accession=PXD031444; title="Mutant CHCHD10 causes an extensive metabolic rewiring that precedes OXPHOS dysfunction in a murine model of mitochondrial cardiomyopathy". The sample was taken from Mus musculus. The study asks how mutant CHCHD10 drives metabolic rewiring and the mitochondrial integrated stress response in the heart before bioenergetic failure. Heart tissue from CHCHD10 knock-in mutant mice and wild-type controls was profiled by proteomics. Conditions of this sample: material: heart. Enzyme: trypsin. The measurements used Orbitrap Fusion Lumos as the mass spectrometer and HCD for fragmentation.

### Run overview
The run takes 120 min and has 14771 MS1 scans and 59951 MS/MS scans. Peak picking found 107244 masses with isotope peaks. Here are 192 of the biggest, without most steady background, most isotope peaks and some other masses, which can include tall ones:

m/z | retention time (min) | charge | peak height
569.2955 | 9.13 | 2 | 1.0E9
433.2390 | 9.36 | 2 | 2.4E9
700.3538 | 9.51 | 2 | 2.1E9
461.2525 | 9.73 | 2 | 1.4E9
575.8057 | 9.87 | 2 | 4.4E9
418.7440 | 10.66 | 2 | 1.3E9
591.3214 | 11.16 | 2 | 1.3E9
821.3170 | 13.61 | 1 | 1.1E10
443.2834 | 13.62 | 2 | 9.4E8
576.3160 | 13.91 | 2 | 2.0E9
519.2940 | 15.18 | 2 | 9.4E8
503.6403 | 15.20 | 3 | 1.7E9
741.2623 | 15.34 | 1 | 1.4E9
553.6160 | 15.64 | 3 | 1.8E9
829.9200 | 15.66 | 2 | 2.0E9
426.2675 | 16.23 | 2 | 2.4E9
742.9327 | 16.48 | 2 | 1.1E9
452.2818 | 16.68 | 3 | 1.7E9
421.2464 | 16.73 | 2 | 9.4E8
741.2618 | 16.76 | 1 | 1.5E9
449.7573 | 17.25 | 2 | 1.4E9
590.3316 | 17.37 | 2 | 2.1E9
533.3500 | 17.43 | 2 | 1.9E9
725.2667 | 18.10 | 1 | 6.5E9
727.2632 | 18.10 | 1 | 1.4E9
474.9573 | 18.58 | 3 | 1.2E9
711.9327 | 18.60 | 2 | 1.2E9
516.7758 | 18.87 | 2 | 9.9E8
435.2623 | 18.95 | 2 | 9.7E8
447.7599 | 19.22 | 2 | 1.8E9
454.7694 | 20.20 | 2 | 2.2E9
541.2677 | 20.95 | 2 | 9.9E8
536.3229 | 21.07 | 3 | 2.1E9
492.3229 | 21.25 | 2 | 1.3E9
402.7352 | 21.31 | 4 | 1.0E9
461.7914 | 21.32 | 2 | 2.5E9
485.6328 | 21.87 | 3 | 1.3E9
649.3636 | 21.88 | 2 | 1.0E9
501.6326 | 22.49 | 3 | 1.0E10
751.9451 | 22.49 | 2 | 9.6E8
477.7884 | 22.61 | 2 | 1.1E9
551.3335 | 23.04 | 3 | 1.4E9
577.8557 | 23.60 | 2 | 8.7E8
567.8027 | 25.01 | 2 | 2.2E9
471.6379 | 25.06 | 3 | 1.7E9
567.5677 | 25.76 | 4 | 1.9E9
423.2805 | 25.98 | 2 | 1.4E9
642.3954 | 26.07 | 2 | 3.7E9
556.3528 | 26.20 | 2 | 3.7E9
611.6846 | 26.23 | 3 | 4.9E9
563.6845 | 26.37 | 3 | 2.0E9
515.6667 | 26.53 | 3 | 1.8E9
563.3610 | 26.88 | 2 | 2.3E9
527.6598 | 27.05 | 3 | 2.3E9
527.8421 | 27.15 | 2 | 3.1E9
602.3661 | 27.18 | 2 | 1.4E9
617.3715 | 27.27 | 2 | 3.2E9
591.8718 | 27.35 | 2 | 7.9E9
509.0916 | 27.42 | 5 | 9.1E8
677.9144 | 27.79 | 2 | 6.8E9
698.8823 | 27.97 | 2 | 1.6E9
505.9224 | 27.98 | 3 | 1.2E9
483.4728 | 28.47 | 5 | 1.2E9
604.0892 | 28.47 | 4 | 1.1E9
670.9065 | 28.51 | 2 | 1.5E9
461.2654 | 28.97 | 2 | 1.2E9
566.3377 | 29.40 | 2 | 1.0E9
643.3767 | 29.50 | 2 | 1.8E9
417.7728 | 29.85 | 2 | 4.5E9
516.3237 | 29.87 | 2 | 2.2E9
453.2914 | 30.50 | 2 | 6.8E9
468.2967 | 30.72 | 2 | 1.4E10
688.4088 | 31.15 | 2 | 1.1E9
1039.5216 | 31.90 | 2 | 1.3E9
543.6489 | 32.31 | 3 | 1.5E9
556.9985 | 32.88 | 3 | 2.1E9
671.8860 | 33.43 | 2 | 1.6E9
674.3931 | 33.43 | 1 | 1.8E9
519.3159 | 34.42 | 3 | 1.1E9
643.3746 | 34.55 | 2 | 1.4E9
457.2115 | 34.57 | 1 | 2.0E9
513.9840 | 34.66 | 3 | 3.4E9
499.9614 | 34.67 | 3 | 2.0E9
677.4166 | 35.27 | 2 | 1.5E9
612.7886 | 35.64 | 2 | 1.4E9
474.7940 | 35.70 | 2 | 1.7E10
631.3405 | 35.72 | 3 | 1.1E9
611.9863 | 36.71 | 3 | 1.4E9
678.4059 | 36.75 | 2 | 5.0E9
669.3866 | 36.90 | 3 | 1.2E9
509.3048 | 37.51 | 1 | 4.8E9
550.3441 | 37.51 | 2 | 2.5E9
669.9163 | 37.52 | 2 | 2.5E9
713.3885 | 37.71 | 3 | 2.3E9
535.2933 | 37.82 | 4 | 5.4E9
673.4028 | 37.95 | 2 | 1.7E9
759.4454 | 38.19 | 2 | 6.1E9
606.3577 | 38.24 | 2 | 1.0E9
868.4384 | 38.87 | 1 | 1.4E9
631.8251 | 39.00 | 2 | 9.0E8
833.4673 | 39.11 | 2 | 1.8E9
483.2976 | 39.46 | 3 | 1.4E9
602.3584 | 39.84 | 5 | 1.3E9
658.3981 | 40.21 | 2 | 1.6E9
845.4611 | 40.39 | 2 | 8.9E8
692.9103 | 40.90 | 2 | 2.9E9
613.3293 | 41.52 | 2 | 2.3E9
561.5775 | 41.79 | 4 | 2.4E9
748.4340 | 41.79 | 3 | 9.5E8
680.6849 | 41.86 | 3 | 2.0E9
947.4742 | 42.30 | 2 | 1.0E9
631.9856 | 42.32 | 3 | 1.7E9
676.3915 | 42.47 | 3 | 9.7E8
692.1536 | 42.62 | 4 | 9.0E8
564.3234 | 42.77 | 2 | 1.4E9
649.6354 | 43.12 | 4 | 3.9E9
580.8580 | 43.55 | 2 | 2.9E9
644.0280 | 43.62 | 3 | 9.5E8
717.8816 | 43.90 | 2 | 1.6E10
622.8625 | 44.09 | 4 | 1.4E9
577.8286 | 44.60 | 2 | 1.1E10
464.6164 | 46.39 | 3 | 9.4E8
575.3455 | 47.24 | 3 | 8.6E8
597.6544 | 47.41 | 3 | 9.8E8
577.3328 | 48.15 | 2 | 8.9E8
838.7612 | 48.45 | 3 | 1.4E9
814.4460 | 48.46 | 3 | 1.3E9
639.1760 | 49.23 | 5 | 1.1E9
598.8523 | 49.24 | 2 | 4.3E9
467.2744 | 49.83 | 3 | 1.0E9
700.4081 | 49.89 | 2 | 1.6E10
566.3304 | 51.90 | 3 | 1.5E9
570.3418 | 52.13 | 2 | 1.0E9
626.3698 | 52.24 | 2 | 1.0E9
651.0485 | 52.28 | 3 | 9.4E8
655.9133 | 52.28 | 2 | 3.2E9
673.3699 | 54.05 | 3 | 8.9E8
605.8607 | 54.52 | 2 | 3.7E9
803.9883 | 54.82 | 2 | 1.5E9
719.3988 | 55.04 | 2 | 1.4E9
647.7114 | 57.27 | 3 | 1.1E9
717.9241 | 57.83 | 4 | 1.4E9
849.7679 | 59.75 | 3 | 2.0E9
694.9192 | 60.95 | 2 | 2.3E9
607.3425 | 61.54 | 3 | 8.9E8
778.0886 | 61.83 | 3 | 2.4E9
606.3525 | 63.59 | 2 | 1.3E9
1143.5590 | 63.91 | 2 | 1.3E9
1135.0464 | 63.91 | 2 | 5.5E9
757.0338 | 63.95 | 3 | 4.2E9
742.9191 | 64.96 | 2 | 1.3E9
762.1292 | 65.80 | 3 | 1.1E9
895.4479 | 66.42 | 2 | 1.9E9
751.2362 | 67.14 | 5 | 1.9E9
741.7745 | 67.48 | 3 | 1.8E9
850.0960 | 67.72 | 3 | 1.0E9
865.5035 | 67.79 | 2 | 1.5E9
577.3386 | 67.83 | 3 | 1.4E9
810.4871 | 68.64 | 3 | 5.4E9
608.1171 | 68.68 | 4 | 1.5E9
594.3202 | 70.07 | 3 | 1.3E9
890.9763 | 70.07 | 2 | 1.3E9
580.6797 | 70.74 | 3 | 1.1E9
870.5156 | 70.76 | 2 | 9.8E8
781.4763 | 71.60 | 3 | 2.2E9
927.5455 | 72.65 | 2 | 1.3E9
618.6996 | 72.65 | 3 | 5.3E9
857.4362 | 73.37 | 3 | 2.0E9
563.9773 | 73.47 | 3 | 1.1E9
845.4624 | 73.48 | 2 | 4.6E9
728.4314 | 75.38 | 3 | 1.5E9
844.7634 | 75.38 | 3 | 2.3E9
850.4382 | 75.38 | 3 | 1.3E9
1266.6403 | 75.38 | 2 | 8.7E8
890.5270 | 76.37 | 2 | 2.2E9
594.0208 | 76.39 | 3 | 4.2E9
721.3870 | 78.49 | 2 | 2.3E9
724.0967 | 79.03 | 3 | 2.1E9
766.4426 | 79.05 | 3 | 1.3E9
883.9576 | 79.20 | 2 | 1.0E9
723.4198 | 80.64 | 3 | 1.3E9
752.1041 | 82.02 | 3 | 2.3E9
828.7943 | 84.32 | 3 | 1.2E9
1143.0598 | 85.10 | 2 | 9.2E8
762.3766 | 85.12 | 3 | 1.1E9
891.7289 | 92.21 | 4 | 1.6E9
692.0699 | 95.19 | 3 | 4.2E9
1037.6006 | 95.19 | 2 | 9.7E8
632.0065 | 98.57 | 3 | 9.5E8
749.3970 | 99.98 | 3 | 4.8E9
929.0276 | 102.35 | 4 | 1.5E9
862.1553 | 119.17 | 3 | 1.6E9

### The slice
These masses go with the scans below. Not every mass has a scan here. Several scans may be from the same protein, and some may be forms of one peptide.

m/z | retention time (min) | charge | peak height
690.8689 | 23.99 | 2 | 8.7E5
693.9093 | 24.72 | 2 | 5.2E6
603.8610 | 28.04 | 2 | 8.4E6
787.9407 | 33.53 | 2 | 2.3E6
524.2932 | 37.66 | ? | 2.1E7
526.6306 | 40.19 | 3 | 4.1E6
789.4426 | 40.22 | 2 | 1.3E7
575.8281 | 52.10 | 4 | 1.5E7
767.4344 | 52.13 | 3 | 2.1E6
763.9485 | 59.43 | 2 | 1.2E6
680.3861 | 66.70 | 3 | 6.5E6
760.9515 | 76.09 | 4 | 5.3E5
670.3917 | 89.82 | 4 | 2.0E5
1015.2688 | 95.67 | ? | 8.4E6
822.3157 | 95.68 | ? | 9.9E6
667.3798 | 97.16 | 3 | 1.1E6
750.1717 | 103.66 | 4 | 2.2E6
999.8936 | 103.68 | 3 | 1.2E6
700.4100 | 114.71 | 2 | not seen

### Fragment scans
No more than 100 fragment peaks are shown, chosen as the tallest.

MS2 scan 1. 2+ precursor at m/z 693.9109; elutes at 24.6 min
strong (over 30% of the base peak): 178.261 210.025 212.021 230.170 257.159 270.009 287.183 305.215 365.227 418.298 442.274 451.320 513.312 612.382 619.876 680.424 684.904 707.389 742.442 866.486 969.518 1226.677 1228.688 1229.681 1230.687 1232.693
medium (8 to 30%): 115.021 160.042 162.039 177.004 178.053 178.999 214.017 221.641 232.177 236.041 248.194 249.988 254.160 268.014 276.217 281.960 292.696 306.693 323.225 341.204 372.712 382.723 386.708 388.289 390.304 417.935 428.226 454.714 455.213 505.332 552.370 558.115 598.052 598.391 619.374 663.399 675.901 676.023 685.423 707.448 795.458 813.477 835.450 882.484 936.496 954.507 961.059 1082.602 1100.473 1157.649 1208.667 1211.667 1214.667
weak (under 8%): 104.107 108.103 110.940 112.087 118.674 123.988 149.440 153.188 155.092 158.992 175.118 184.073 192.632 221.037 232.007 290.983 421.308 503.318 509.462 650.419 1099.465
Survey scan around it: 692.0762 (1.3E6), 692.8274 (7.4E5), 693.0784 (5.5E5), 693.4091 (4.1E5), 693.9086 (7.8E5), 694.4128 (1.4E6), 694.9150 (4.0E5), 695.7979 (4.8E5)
Peak labels: 305.215 tag ion; 390.304 a1; 418.298 b1; 451.320 y1; 505.332 b2; 552.370 y2; 663.399 y3-NH3; 680.424 y3; 684.904 prec-H2O^2+; 707.389 b4; 795.458 y4; 835.450 b5; 882.484 y5; 936.496 b6; 969.518 y6
Match: (tmtpro)-LSSDQTK(tmtpro)
Certainty: 0.99
Protein: Myopalladin (Mypn, Q5DTJ9)

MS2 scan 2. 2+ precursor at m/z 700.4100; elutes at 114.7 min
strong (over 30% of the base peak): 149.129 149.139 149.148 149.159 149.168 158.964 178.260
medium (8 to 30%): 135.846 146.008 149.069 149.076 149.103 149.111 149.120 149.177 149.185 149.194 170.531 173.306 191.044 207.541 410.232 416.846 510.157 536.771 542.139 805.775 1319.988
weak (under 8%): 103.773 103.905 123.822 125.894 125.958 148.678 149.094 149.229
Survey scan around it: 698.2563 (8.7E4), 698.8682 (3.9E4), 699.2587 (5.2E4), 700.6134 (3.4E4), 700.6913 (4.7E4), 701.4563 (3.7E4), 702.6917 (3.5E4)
Peak labels: no assignments
Match: no peptide assigned

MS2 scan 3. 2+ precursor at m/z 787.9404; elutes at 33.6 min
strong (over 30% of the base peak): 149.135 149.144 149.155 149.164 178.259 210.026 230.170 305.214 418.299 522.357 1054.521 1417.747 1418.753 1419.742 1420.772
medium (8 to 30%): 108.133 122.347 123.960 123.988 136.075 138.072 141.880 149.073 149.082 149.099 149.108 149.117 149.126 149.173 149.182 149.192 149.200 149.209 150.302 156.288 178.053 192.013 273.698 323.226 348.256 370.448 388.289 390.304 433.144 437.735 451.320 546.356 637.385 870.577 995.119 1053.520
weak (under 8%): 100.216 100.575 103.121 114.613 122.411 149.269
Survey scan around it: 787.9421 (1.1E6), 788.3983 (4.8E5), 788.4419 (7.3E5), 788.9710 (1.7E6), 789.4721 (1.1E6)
Peak labels: 305.214 tag ion; 390.304 a1; 418.299 b1; 451.320 y1; 522.357 y2; 546.356 b2; 637.385 y3; 1053.520 b7
Match: (tmtpro)-IQSSSMDAK(tmtpro)
Certainty: 0.65
Protein: Engulfment and cell motility protein 1 (Elmo1, Q8BPU7), if the peptide is right

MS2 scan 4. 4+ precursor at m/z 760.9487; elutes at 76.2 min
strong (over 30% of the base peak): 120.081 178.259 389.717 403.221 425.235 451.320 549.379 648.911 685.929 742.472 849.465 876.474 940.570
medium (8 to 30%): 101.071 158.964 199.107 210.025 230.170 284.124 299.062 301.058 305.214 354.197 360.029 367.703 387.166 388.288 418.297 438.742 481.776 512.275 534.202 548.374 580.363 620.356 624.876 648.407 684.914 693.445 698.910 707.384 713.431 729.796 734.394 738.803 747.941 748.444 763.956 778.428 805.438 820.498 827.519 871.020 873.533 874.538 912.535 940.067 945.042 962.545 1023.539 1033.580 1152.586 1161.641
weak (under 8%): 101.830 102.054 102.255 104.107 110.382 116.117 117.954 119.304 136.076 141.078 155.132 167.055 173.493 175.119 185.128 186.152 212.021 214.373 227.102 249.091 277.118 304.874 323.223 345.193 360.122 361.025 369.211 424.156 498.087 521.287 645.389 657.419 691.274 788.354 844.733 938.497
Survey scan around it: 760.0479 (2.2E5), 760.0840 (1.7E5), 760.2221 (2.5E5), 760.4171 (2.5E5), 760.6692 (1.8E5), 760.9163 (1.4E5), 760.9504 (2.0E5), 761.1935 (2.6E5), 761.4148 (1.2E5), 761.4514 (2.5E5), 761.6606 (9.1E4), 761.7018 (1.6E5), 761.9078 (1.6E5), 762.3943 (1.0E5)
Peak labels: 101.071 imm(Q); 102.054 imm(E); 284.124 internal-PEG; 305.214 tag ion; 451.320 y1; 549.379 y4^2+; 648.407 y6-H2O^2+; 648.911 y6-NH3^2+; 657.419 y6^2+; 685.929 y7^2+; 707.384 b4; 742.472 y8^2+; 778.428 b5; 827.519 y10^2+; 849.465 b6; 940.570 y12^2+; 962.545 b7; 1033.580 b8; 1161.641 b9
Match: (tmtpro)-SVSEAALAQPEGLLGTDTLK(tmtpro)K(tmtpro)
Certainty: 0.99
Protein: Hormone-sensitive lipase (Lipe, P54310)
Probable second peptide in the scan: (tmtpro)-ESVNAAFEM(ox)TLTEGNK(tmtpro)LEK(tmtpro) [z=4] - 521.287 b2; 580.363 y2; 620.356 b3; 693.445 y3; 805.438 b5; 876.474 b6; 1023.539 b7; 1152.586 b8

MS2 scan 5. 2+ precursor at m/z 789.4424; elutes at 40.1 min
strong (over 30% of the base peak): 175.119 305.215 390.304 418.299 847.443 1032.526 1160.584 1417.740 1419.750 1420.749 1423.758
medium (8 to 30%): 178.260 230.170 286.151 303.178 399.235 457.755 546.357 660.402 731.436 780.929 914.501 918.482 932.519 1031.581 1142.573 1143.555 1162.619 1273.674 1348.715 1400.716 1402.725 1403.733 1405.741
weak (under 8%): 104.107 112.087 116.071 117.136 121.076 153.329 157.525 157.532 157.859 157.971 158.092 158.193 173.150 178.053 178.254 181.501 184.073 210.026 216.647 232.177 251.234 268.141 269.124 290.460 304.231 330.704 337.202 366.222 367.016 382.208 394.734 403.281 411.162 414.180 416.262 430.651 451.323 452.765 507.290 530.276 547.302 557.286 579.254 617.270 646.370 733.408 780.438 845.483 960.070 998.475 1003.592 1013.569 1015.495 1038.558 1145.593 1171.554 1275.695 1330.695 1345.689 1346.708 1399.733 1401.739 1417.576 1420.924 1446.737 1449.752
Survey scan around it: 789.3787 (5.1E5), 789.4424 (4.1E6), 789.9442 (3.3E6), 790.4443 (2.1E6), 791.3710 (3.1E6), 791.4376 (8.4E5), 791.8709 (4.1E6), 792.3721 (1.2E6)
Peak labels: 112.087 imm(R-NH3); 158.092 y1-NH3; 175.119 y1; 286.151 y2-NH3; 303.178 y2; 305.215 tag ion; 390.304 a1; 399.235 y3-NH3; 416.262 y3; 418.299 b1; 530.276 y4-NH3; 546.357 b2; 547.302 y4; 646.370 y5; 660.402 b3; 731.436 b4; 733.408 y6; 780.438 prec-H2O^2+; 780.929 prec-NH3^2+; 845.483 b6; 847.443 y8; 914.501 b7-H2O; 918.482 y9; 932.519 b7; 1003.592 a8; 1013.569 b8-H2O; 1015.495 y10-NH3; 1031.581 b8; 1032.526 y10; 1142.573 y11-H2O; 1143.555 y11-NH3; 1145.593 b9-NH3; 1160.584 y11; 1162.619 b9; 1275.695 b10
Match: (tmtpro)-IQNAGGSVMIQR
Certainty: 0.99
Protein: Protein phosphatase 1A (Ppm1a, P49443) (or a close relative)

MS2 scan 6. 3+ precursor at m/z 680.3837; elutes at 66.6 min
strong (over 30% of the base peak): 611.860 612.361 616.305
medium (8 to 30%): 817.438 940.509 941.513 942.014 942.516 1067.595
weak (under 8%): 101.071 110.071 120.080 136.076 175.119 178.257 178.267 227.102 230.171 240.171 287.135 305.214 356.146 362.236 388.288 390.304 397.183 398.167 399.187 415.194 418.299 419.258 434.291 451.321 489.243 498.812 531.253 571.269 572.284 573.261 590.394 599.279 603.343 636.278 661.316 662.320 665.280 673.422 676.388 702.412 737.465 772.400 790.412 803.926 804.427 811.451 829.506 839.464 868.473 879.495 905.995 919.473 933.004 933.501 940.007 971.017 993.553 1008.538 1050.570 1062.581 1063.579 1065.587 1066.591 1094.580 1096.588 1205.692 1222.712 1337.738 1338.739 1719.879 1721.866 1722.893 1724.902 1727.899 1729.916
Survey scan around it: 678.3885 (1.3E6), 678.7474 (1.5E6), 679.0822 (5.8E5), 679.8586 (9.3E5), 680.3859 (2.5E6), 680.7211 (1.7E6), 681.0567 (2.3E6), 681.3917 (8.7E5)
Peak labels: 120.080 imm(F); 305.214 tag ion; 356.146 internal-PEE; 362.236 b1; 399.187 internal-PSVD; 419.258 b2; 434.291 y4^2+; 451.321 y1; 498.812 y5^2+; 590.394 y2-NH3; 603.343 b4; 611.860 y7^2+; 612.361 y7^2+ iso1; 702.412 b5; 737.465 y3-NH3; 772.400 internal-PEELFR; 817.438 b6; 839.464 y12^2+; 1205.692 y7-NH3; 1222.712 y7; 1337.738 y8; 1338.739 y8 iso1
Match: (tmtpro)-GGPSVDPEELFRK(tmtpro)
Certainty: 0.99
Protein: DnaJ homolog subfamily A member 3, mitochondrial (Dnaja3, Q99M87)

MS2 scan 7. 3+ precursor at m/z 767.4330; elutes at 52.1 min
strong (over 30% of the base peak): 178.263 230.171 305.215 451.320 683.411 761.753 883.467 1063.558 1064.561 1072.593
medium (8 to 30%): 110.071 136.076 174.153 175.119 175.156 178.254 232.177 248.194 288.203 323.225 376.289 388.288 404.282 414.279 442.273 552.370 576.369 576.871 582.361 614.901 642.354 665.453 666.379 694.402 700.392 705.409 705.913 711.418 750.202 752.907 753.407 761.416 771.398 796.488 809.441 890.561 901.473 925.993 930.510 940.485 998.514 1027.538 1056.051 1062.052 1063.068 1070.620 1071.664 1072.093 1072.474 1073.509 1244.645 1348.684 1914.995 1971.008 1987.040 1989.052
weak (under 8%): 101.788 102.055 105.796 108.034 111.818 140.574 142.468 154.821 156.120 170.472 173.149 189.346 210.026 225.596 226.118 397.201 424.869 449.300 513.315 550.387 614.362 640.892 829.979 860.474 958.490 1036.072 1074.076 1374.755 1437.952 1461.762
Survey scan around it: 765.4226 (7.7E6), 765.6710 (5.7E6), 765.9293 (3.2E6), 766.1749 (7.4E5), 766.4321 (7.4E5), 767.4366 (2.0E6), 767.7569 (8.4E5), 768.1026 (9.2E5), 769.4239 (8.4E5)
Peak labels: 102.055 imm(E); 110.071 imm(H); 305.215 tag ion; 414.279 a1; 442.273 b1; 451.320 y1; 513.315 b2; 582.361 y2; 614.362 a3; 614.901 y5^2+; 642.354 b3; 666.379 y3-NH3; 683.411 y3; 752.907 b7^2+; 761.753 prec-NH3^3+; 771.398 b4; 796.488 y4; 829.979 y8^2+
Match: (tmtpro)-HAEEWDK(tmtpro)ITMK(tmtpro)
Certainty: 0.99
Protein: Amine oxidase [flavin-containing] A (Maoa, Q64133)

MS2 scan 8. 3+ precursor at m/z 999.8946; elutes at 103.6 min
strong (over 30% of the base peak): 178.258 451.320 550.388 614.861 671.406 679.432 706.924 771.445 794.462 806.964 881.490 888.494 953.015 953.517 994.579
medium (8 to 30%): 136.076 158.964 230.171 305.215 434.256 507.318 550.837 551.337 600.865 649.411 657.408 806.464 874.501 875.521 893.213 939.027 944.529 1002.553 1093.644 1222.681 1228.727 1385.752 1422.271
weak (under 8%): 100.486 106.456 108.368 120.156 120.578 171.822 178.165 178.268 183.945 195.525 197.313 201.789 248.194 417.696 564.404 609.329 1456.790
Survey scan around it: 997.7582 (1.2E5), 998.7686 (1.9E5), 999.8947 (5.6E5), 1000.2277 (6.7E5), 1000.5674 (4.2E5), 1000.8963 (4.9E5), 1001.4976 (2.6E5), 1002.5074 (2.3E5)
Peak labels: 136.076 imm(Y); 305.215 tag ion; 434.256 b1; 451.320 y1; 507.318 b3^2+; 550.388 y2; 550.837 b4^2+; 551.337 b4^2+ iso1; 614.861 b5^2+; 671.406 b6^2+; 679.432 y3; 706.924 b7^2+; 771.445 b8^2+; 794.462 y4; 806.964 b9^2+; 881.490 y5; 888.494 b10^2+; 953.015 b11^2+; 953.517 b11^2+ iso1; 994.579 y6; 1002.553 b12^2+; 1093.644 y7; 1222.681 y8; 1228.727 b5; 1385.752 y9; 1456.790 y10
Match: (tmtpro)-EK(tmtpro)FSQLAEAYEVLSDEVK(tmtpro)
Certainty: 0.99
Protein: DnaJ homolog subfamily A member 3, mitochondrial (Dnaja3, Q99M87)

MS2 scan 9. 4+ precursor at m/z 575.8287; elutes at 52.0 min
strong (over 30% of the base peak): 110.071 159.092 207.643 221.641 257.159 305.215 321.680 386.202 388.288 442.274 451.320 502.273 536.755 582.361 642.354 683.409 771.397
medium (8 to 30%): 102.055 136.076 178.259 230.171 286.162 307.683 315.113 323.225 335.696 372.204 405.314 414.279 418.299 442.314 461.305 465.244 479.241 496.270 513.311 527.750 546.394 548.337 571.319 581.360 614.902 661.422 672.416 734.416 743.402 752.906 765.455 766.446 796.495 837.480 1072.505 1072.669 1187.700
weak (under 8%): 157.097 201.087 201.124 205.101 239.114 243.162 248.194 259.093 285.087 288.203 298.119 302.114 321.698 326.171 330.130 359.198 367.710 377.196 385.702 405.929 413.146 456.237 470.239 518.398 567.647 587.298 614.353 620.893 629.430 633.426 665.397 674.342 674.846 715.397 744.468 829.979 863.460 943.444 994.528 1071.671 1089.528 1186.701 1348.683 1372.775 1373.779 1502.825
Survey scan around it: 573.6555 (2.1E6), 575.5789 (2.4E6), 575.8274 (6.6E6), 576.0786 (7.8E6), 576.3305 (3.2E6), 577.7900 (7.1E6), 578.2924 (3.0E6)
The same neutral mass as scan 7, in a different charge state and at about the same time. Shared peaks include scan 7's b4, b7^2+, y1, y2, y3, y4, y5^2+ and y8^2+.
Peak labels: 102.055 imm(E); 110.071 imm(H); 159.092 imm(W); 201.087 internal-AE; 221.641 b1^2+; 257.159 b2^2+; 259.093 internal-EE; 302.114 internal-WD; 305.215 tag ion; 321.680 b3^2+; 330.130 internal-AEE; 377.196 b4-H2O^2+; 386.202 b4^2+; 414.279 a1; 442.274 b1; 451.320 y1; 470.239 b5-H2O^2+; 479.241 b5^2+; 502.273 b7^3+; 513.311 b2; 518.398 internal-K(tmtpro)I-CO; 527.750 b6-H2O^2+; 536.755 b6^2+; 546.394 internal-K(tmtpro)I; 548.337 internal-DK(tmtpro); 582.361 y2; 614.353 a3; 614.902 y5^2+; 642.354 b3; 661.422 internal-DK(tmtpro)I; 665.397 y3-H2O; 672.416 y6^2+; 683.409 y3; 734.416 internal-WDK(tmtpro); 743.402 a4; 752.906 b7^2+; 765.455 y7^2+; 771.397 b4; 796.495 y4; 829.979 y8^2+; 863.460 internal-EWDK(tmtpro); 1072.505 b6
Match: (tmtpro)-HAEEWDK(tmtpro)ITMK(tmtpro)
Certainty: 0.99
Protein: Amine oxidase [flavin-containing] A (Maoa, Q64133)

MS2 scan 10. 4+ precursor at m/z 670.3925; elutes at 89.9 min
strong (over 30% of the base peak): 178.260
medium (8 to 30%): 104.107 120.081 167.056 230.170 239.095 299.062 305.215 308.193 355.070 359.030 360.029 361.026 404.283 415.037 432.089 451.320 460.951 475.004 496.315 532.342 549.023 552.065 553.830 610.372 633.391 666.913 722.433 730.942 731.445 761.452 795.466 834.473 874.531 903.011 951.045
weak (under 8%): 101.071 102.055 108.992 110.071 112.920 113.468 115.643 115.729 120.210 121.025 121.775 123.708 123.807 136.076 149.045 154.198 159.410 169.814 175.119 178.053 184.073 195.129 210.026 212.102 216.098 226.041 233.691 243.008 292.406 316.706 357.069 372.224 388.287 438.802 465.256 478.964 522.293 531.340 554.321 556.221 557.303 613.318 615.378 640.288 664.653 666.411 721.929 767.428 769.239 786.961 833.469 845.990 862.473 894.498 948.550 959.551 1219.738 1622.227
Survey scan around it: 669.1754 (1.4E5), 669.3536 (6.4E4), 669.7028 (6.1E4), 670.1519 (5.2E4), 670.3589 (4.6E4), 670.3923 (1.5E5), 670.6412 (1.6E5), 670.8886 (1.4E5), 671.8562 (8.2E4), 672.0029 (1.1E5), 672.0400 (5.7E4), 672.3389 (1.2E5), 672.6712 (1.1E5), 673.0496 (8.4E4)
Peak labels: 101.071 imm(Q); 102.055 imm(E); 175.119 y1; 305.215 tag ion; 404.283 b1; 438.802 y5^2+; 496.315 y6^2+; 532.342 b2; 553.830 y7^2+; 610.372 y8^2+; 615.378 b3-H2O; 633.391 b3; 666.913 y9^2+; 722.433 y10-NH3^2+; 730.942 y10^2+; 731.445 y10^2+ iso1; 761.452 b4; 795.466 y11^2+; 845.990 y12^2+; 874.531 b5; 894.498 y13-NH3^2+; 903.011 y13^2+; 951.045 y14-NH3^2+; 959.551 y14^2+; 1219.738 y8
Match: (tmtpro)-VQTQLNTEQLIDDVVAK(tmtpro)R
Certainty: 0.99
Protein: UAP56-interacting factor (Fyttd1, Q91Z49)

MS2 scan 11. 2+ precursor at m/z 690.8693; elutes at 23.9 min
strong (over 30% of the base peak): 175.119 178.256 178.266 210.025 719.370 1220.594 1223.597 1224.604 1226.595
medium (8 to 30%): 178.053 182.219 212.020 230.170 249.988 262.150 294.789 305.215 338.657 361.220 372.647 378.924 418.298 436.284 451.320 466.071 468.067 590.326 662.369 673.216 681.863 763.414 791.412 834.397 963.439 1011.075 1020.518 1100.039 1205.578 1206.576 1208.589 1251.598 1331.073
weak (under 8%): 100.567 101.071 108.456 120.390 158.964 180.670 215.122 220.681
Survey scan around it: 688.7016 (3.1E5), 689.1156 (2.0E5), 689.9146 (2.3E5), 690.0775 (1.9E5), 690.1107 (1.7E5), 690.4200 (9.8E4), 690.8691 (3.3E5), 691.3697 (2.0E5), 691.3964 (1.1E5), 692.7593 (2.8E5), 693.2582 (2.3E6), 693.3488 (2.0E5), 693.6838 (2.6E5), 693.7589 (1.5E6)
Peak labels: 101.071 imm(Q); 175.119 y1; 262.150 y2; 305.215 tag ion; 361.220 y3; 418.298 b1; 590.326 y5; 662.369 b3; 681.863 prec-H2O^2+; 719.370 y6; 763.414 a4; 791.412 b4; 834.397 y7; 963.439 y8; 1020.518 b6
Match: (tmtpro)-IEDETQVSR
Certainty: 0.99
Protein: Mediator of RNA polymerase II transcription subunit 22 (Med22, Q62276)

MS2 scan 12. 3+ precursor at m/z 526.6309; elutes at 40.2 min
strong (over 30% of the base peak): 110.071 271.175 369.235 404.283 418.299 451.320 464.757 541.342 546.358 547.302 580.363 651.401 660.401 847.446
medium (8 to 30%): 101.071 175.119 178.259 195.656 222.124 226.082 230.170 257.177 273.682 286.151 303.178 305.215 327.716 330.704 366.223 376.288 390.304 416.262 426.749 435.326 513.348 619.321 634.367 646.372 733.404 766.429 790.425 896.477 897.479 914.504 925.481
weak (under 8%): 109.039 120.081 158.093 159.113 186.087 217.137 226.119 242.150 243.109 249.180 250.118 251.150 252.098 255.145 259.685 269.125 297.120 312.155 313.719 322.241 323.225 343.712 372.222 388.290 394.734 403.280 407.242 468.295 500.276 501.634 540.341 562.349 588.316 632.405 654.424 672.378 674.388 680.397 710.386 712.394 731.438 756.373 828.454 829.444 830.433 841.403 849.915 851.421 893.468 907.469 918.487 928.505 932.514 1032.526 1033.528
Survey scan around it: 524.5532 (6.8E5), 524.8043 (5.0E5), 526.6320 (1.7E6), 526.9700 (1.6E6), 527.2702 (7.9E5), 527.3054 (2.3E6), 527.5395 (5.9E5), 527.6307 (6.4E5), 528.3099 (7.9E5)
The same neutral mass as scan 5, at another charge and at about the same time. Shared peaks include scan 5's y2, y3, y4, y5, y6, y8, y9 and y10.
Peak labels: 101.071 imm(Q); 158.093 y1-NH3; 175.119 y1; 186.087 internal-AGG; 243.109 internal-NAG; 286.151 y2-NH3; 303.178 y2; 305.215 tag ion; 390.304 a1; 416.262 y3; 418.299 b1; 546.358 b2; 547.302 y4; 632.405 a3; 646.372 y5; 660.401 b3; 731.438 b4; 733.404 y6; 790.425 y7; 828.454 b6-NH3; 847.446 y8; 914.504 b7-H2O; 918.487 y9; 932.514 b7; 1032.526 y10; 1033.528 y10 iso1
Match: (tmtpro)-IQNAGGSVMIQR
Certainty: 0.99
Protein: Protein phosphatase 1A (Ppm1a, P49443) (or a close relative)

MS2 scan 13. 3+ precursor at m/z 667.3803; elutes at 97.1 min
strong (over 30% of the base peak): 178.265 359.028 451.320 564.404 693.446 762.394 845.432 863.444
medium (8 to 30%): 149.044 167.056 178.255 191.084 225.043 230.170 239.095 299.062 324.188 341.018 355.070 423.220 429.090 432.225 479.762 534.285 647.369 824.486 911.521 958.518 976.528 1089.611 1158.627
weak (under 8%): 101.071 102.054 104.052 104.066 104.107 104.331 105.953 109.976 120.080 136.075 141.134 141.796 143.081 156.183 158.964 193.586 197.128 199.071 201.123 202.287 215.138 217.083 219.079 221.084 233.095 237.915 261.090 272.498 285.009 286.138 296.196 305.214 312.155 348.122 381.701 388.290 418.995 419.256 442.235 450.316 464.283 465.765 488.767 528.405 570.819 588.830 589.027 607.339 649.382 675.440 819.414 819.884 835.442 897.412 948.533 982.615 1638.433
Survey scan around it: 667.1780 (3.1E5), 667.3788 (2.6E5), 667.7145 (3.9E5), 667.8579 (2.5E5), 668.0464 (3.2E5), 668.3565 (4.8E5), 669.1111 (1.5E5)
Peak labels: 102.054 imm(E); 104.052 imm(M); 191.084 internal-SM-CO; 197.128 internal-TL-H2O; 199.071 internal-DT-H2O; 201.123 internal-LS; 215.138 internal-TL; 217.083 internal-DT; 219.079 internal-SM; 233.095 internal-ME-CO; 261.090 internal-ME; 305.214 tag ion; 348.122 internal-SME; 419.256 b1; 451.320 y1; 534.285 b2; 564.404 y2; 647.369 b3; 675.440 y3-H2O; 693.446 y3; 762.394 b4; 824.486 y4; 845.432 b5-H2O; 863.444 b5; 911.521 y5; 948.533 a6; 958.518 b6-H2O; 976.528 b6; 1089.611 b7; 1158.627 b8-H2O
Match: (tmtpro)-NDLDTLLSMEIK(tmtpro)
Certainty: 0.99
Protein: Engulfment and cell motility protein 1 (Elmo1, Q8BPU7)

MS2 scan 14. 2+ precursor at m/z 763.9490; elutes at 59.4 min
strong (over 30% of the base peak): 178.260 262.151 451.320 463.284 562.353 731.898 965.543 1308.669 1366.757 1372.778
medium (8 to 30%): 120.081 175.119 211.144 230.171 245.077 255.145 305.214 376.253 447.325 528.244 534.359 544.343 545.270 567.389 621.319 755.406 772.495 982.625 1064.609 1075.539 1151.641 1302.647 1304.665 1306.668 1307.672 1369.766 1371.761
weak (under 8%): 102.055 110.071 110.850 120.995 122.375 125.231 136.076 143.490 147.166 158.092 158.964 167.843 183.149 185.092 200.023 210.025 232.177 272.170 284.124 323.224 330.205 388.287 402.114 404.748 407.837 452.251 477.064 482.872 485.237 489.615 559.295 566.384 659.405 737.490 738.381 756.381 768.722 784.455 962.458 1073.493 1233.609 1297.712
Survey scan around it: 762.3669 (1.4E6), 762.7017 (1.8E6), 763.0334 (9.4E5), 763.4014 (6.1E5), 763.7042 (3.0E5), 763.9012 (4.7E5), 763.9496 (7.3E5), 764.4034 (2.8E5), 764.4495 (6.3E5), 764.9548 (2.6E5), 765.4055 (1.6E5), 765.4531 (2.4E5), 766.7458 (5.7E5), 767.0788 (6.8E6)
Peak labels: 158.092 y1-NH3; 175.119 y1; 262.151 y2; 284.124 internal-PAD; 305.214 tag ion; 376.253 b1; 463.284 b2; 528.244 y5-NH3; 534.359 a3; 544.343 b3-H2O; 545.270 y5; 562.353 b3; 659.405 b4; 738.381 y7-NH3; 755.406 y7; 772.495 b5; 965.543 y9; 982.625 b7; 1064.609 y10; 1151.641 y11
Match: (tmtpro)-ASVPIPIPADSR
Certainty: 0.99
Protein: Myopalladin (Mypn, Q5DTJ9)

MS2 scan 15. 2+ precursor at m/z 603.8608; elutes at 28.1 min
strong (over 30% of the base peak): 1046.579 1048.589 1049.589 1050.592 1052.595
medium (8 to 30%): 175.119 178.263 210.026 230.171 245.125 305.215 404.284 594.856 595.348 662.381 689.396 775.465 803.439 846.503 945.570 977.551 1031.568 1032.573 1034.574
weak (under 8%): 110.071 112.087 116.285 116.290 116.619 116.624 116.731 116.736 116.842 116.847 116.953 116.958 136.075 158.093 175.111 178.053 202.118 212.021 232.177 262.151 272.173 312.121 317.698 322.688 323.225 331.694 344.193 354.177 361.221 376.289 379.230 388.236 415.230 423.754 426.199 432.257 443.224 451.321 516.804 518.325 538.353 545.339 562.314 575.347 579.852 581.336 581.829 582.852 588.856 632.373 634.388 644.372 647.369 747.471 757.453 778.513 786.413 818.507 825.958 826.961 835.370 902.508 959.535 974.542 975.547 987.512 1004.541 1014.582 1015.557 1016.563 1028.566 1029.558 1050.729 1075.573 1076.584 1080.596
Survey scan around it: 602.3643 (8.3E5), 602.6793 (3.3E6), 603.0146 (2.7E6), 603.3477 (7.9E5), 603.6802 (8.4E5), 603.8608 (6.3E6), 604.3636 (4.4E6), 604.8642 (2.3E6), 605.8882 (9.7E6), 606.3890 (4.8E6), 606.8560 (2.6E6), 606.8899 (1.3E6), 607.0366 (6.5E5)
Peak labels: 112.087 imm(R-NH3); 158.093 y1-NH3; 175.119 y1; 245.125 y2-NH3; 262.151 y2; 305.215 tag ion; 344.193 y3-NH3; 361.221 y3; 376.289 a1; 404.284 b1; 415.230 y4-NH3; 432.257 y4; 518.325 b2; 545.339 y5; 575.347 b3; 594.856 prec-H2O^2+; 595.348 prec-NH3^2+; 632.373 y6; 634.388 a4; 644.372 b4-H2O; 662.381 b4; 689.396 y7; 747.471 a5; 757.453 b5-H2O; 775.465 b5; 786.413 y8-NH3; 803.439 y8; 818.507 a6; 846.503 b6; 945.570 b7
Match: (tmtpro)-VNGSLAVSR
Certainty: 0.99
Protein: Protein phosphatase 1A (Ppm1a, P49443) (or a close relative)

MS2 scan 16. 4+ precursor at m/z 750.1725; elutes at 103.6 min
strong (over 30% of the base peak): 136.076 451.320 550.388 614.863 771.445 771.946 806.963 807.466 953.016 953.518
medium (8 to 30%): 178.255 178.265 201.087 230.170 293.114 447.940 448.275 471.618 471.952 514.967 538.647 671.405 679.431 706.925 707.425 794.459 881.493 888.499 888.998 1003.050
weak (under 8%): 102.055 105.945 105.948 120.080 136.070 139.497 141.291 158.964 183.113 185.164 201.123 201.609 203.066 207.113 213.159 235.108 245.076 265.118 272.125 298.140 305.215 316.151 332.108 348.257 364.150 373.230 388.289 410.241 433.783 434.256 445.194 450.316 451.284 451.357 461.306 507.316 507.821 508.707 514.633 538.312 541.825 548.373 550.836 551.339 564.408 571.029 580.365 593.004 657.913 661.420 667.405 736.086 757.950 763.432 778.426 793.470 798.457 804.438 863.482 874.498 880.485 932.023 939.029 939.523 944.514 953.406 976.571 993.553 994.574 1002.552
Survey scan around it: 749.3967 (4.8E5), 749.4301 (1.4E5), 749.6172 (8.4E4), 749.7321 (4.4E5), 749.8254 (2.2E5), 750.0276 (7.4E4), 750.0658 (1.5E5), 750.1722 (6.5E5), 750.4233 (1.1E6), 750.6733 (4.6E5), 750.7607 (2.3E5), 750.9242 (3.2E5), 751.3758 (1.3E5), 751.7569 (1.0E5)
The same neutral mass as scan 8, in a different charge state and at about the same time. The peaks in common include that scan's b11^2+, b12^2+, y1, y2, y3, y4, y5 and y6.
Peak labels: 102.055 imm(E); 120.080 imm(F); 136.076 imm(Y); 183.113 internal-LS-H2O; 185.164 internal-VL-CO; 201.087 internal-AE; 201.123 internal-LS; 203.066 internal-SD; 207.113 internal-FS-CO; 213.159 internal-VL; 235.108 internal-FS; 245.076 internal-DE; 265.118 internal-YE-CO; 272.125 internal-AEA; 293.114 internal-YE; 298.140 internal-LSD-H2O; 305.215 tag ion; 316.151 internal-LSD; 332.108 internal-SDE; 364.150 internal-EAY; 433.783 b2^2+; 434.256 b1; 445.194 internal-LSDE; 451.320 y1; 507.316 b3^2+; 507.821 b3^2+ iso1; 541.825 b4-H2O^2+; 550.388 y2; 550.836 b4^2+; 551.339 b4^2+ iso1; 614.863 b5^2+; 661.420 y3-H2O; 671.405 b6^2+; 679.431 y3; 706.925 b7^2+; 707.425 b7^2+ iso1; 771.445 b8^2+; 771.946 b8^2+ iso1; 794.459 y4; 798.457 b9-NH3^2+; 806.963 b9^2+; 807.466 b9^2+ iso1; 863.482 y5-H2O; 881.493 y5; 888.499 b10^2+; 888.998 b10^2+ iso1; 953.016 b11^2+; 953.518 b11^2+ iso1; 976.571 y6-H2O; 993.553 b12-H2O^2+; 994.574 y6; 1002.552 b12^2+; 1003.050 b12^2+ iso1
Match: (tmtpro)-EK(tmtpro)FSQLAEAYEVLSDEVK(tmtpro)
Certainty: 0.99
Protein: DnaJ homolog subfamily A member 3, mitochondrial (Dnaja3, Q99M87)

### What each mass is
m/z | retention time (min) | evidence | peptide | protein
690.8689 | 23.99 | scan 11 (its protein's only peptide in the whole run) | (tmtpro)-IEDETQVSR | Med22 (rests on one peptide)
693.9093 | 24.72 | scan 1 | (tmtpro)-LSSDQTK(tmtpro) | Mypn
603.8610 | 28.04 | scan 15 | (tmtpro)-VNGSLAVSR | Ppm1a (or a close relative)
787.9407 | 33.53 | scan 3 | (tmtpro)-IQSSSMDAK(tmtpro) (uncertain) | Elmo1, if the peptide is right
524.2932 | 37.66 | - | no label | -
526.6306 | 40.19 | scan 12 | (tmtpro)-IQNAGGSVMIQR | Ppm1a (or a close relative)
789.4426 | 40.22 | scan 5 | (tmtpro)-IQNAGGSVMIQR | Ppm1a (or a close relative)
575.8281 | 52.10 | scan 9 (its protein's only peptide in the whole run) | (tmtpro)-HAEEWDK(tmtpro)ITMK(tmtpro) | Maoa (rests on one peptide)
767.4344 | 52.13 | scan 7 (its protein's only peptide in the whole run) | (tmtpro)-HAEEWDK(tmtpro)ITMK(tmtpro) | Maoa (rests on one peptide)
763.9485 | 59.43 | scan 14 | (tmtpro)-ASVPIPIPADSR | Mypn
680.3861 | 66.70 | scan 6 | (tmtpro)-GGPSVDPEELFRK(tmtpro) | Dnaja3
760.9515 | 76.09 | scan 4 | (tmtpro)-SVSEAALAQPEGLLGTDTLK(tmtpro)K(tmtpro) | Lipe
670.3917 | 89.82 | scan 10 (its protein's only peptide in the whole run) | (tmtpro)-VQTQLNTEQLIDDVVAK(tmtpro)R | Fyttd1 (rests on one peptide)
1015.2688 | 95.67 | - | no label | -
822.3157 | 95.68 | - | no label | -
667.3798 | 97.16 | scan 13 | (tmtpro)-NDLDTLLSMEIK(tmtpro) | Elmo1
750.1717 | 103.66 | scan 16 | (tmtpro)-EK(tmtpro)FSQLAEAYEVLSDEVK(tmtpro) | Dnaja3
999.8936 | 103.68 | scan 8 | (tmtpro)-EK(tmtpro)FSQLAEAYEVLSDEVK(tmtpro) | Dnaja3
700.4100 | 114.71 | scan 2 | no label | -

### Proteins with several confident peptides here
- Scans 1 and 14: 2 peptides of Myopalladin (Mypn, Q5DTJ9). These scans cover residues 98-104 and 207-218 of its 1315 residues.
- Scans 5, 12 and 15: 2 peptides of Protein phosphatase 1A (Ppm1a, P49443). These scans cover residues 175-195 of its 382 residues. Each could also come from a close relative.
- Scans 6, 8 and 16: 2 peptides of DnaJ homolog subfamily A member 3, mitochondrial (Dnaja3, Q99M87). These scans cover residues 133-150 and 176-188 of its 480 residues.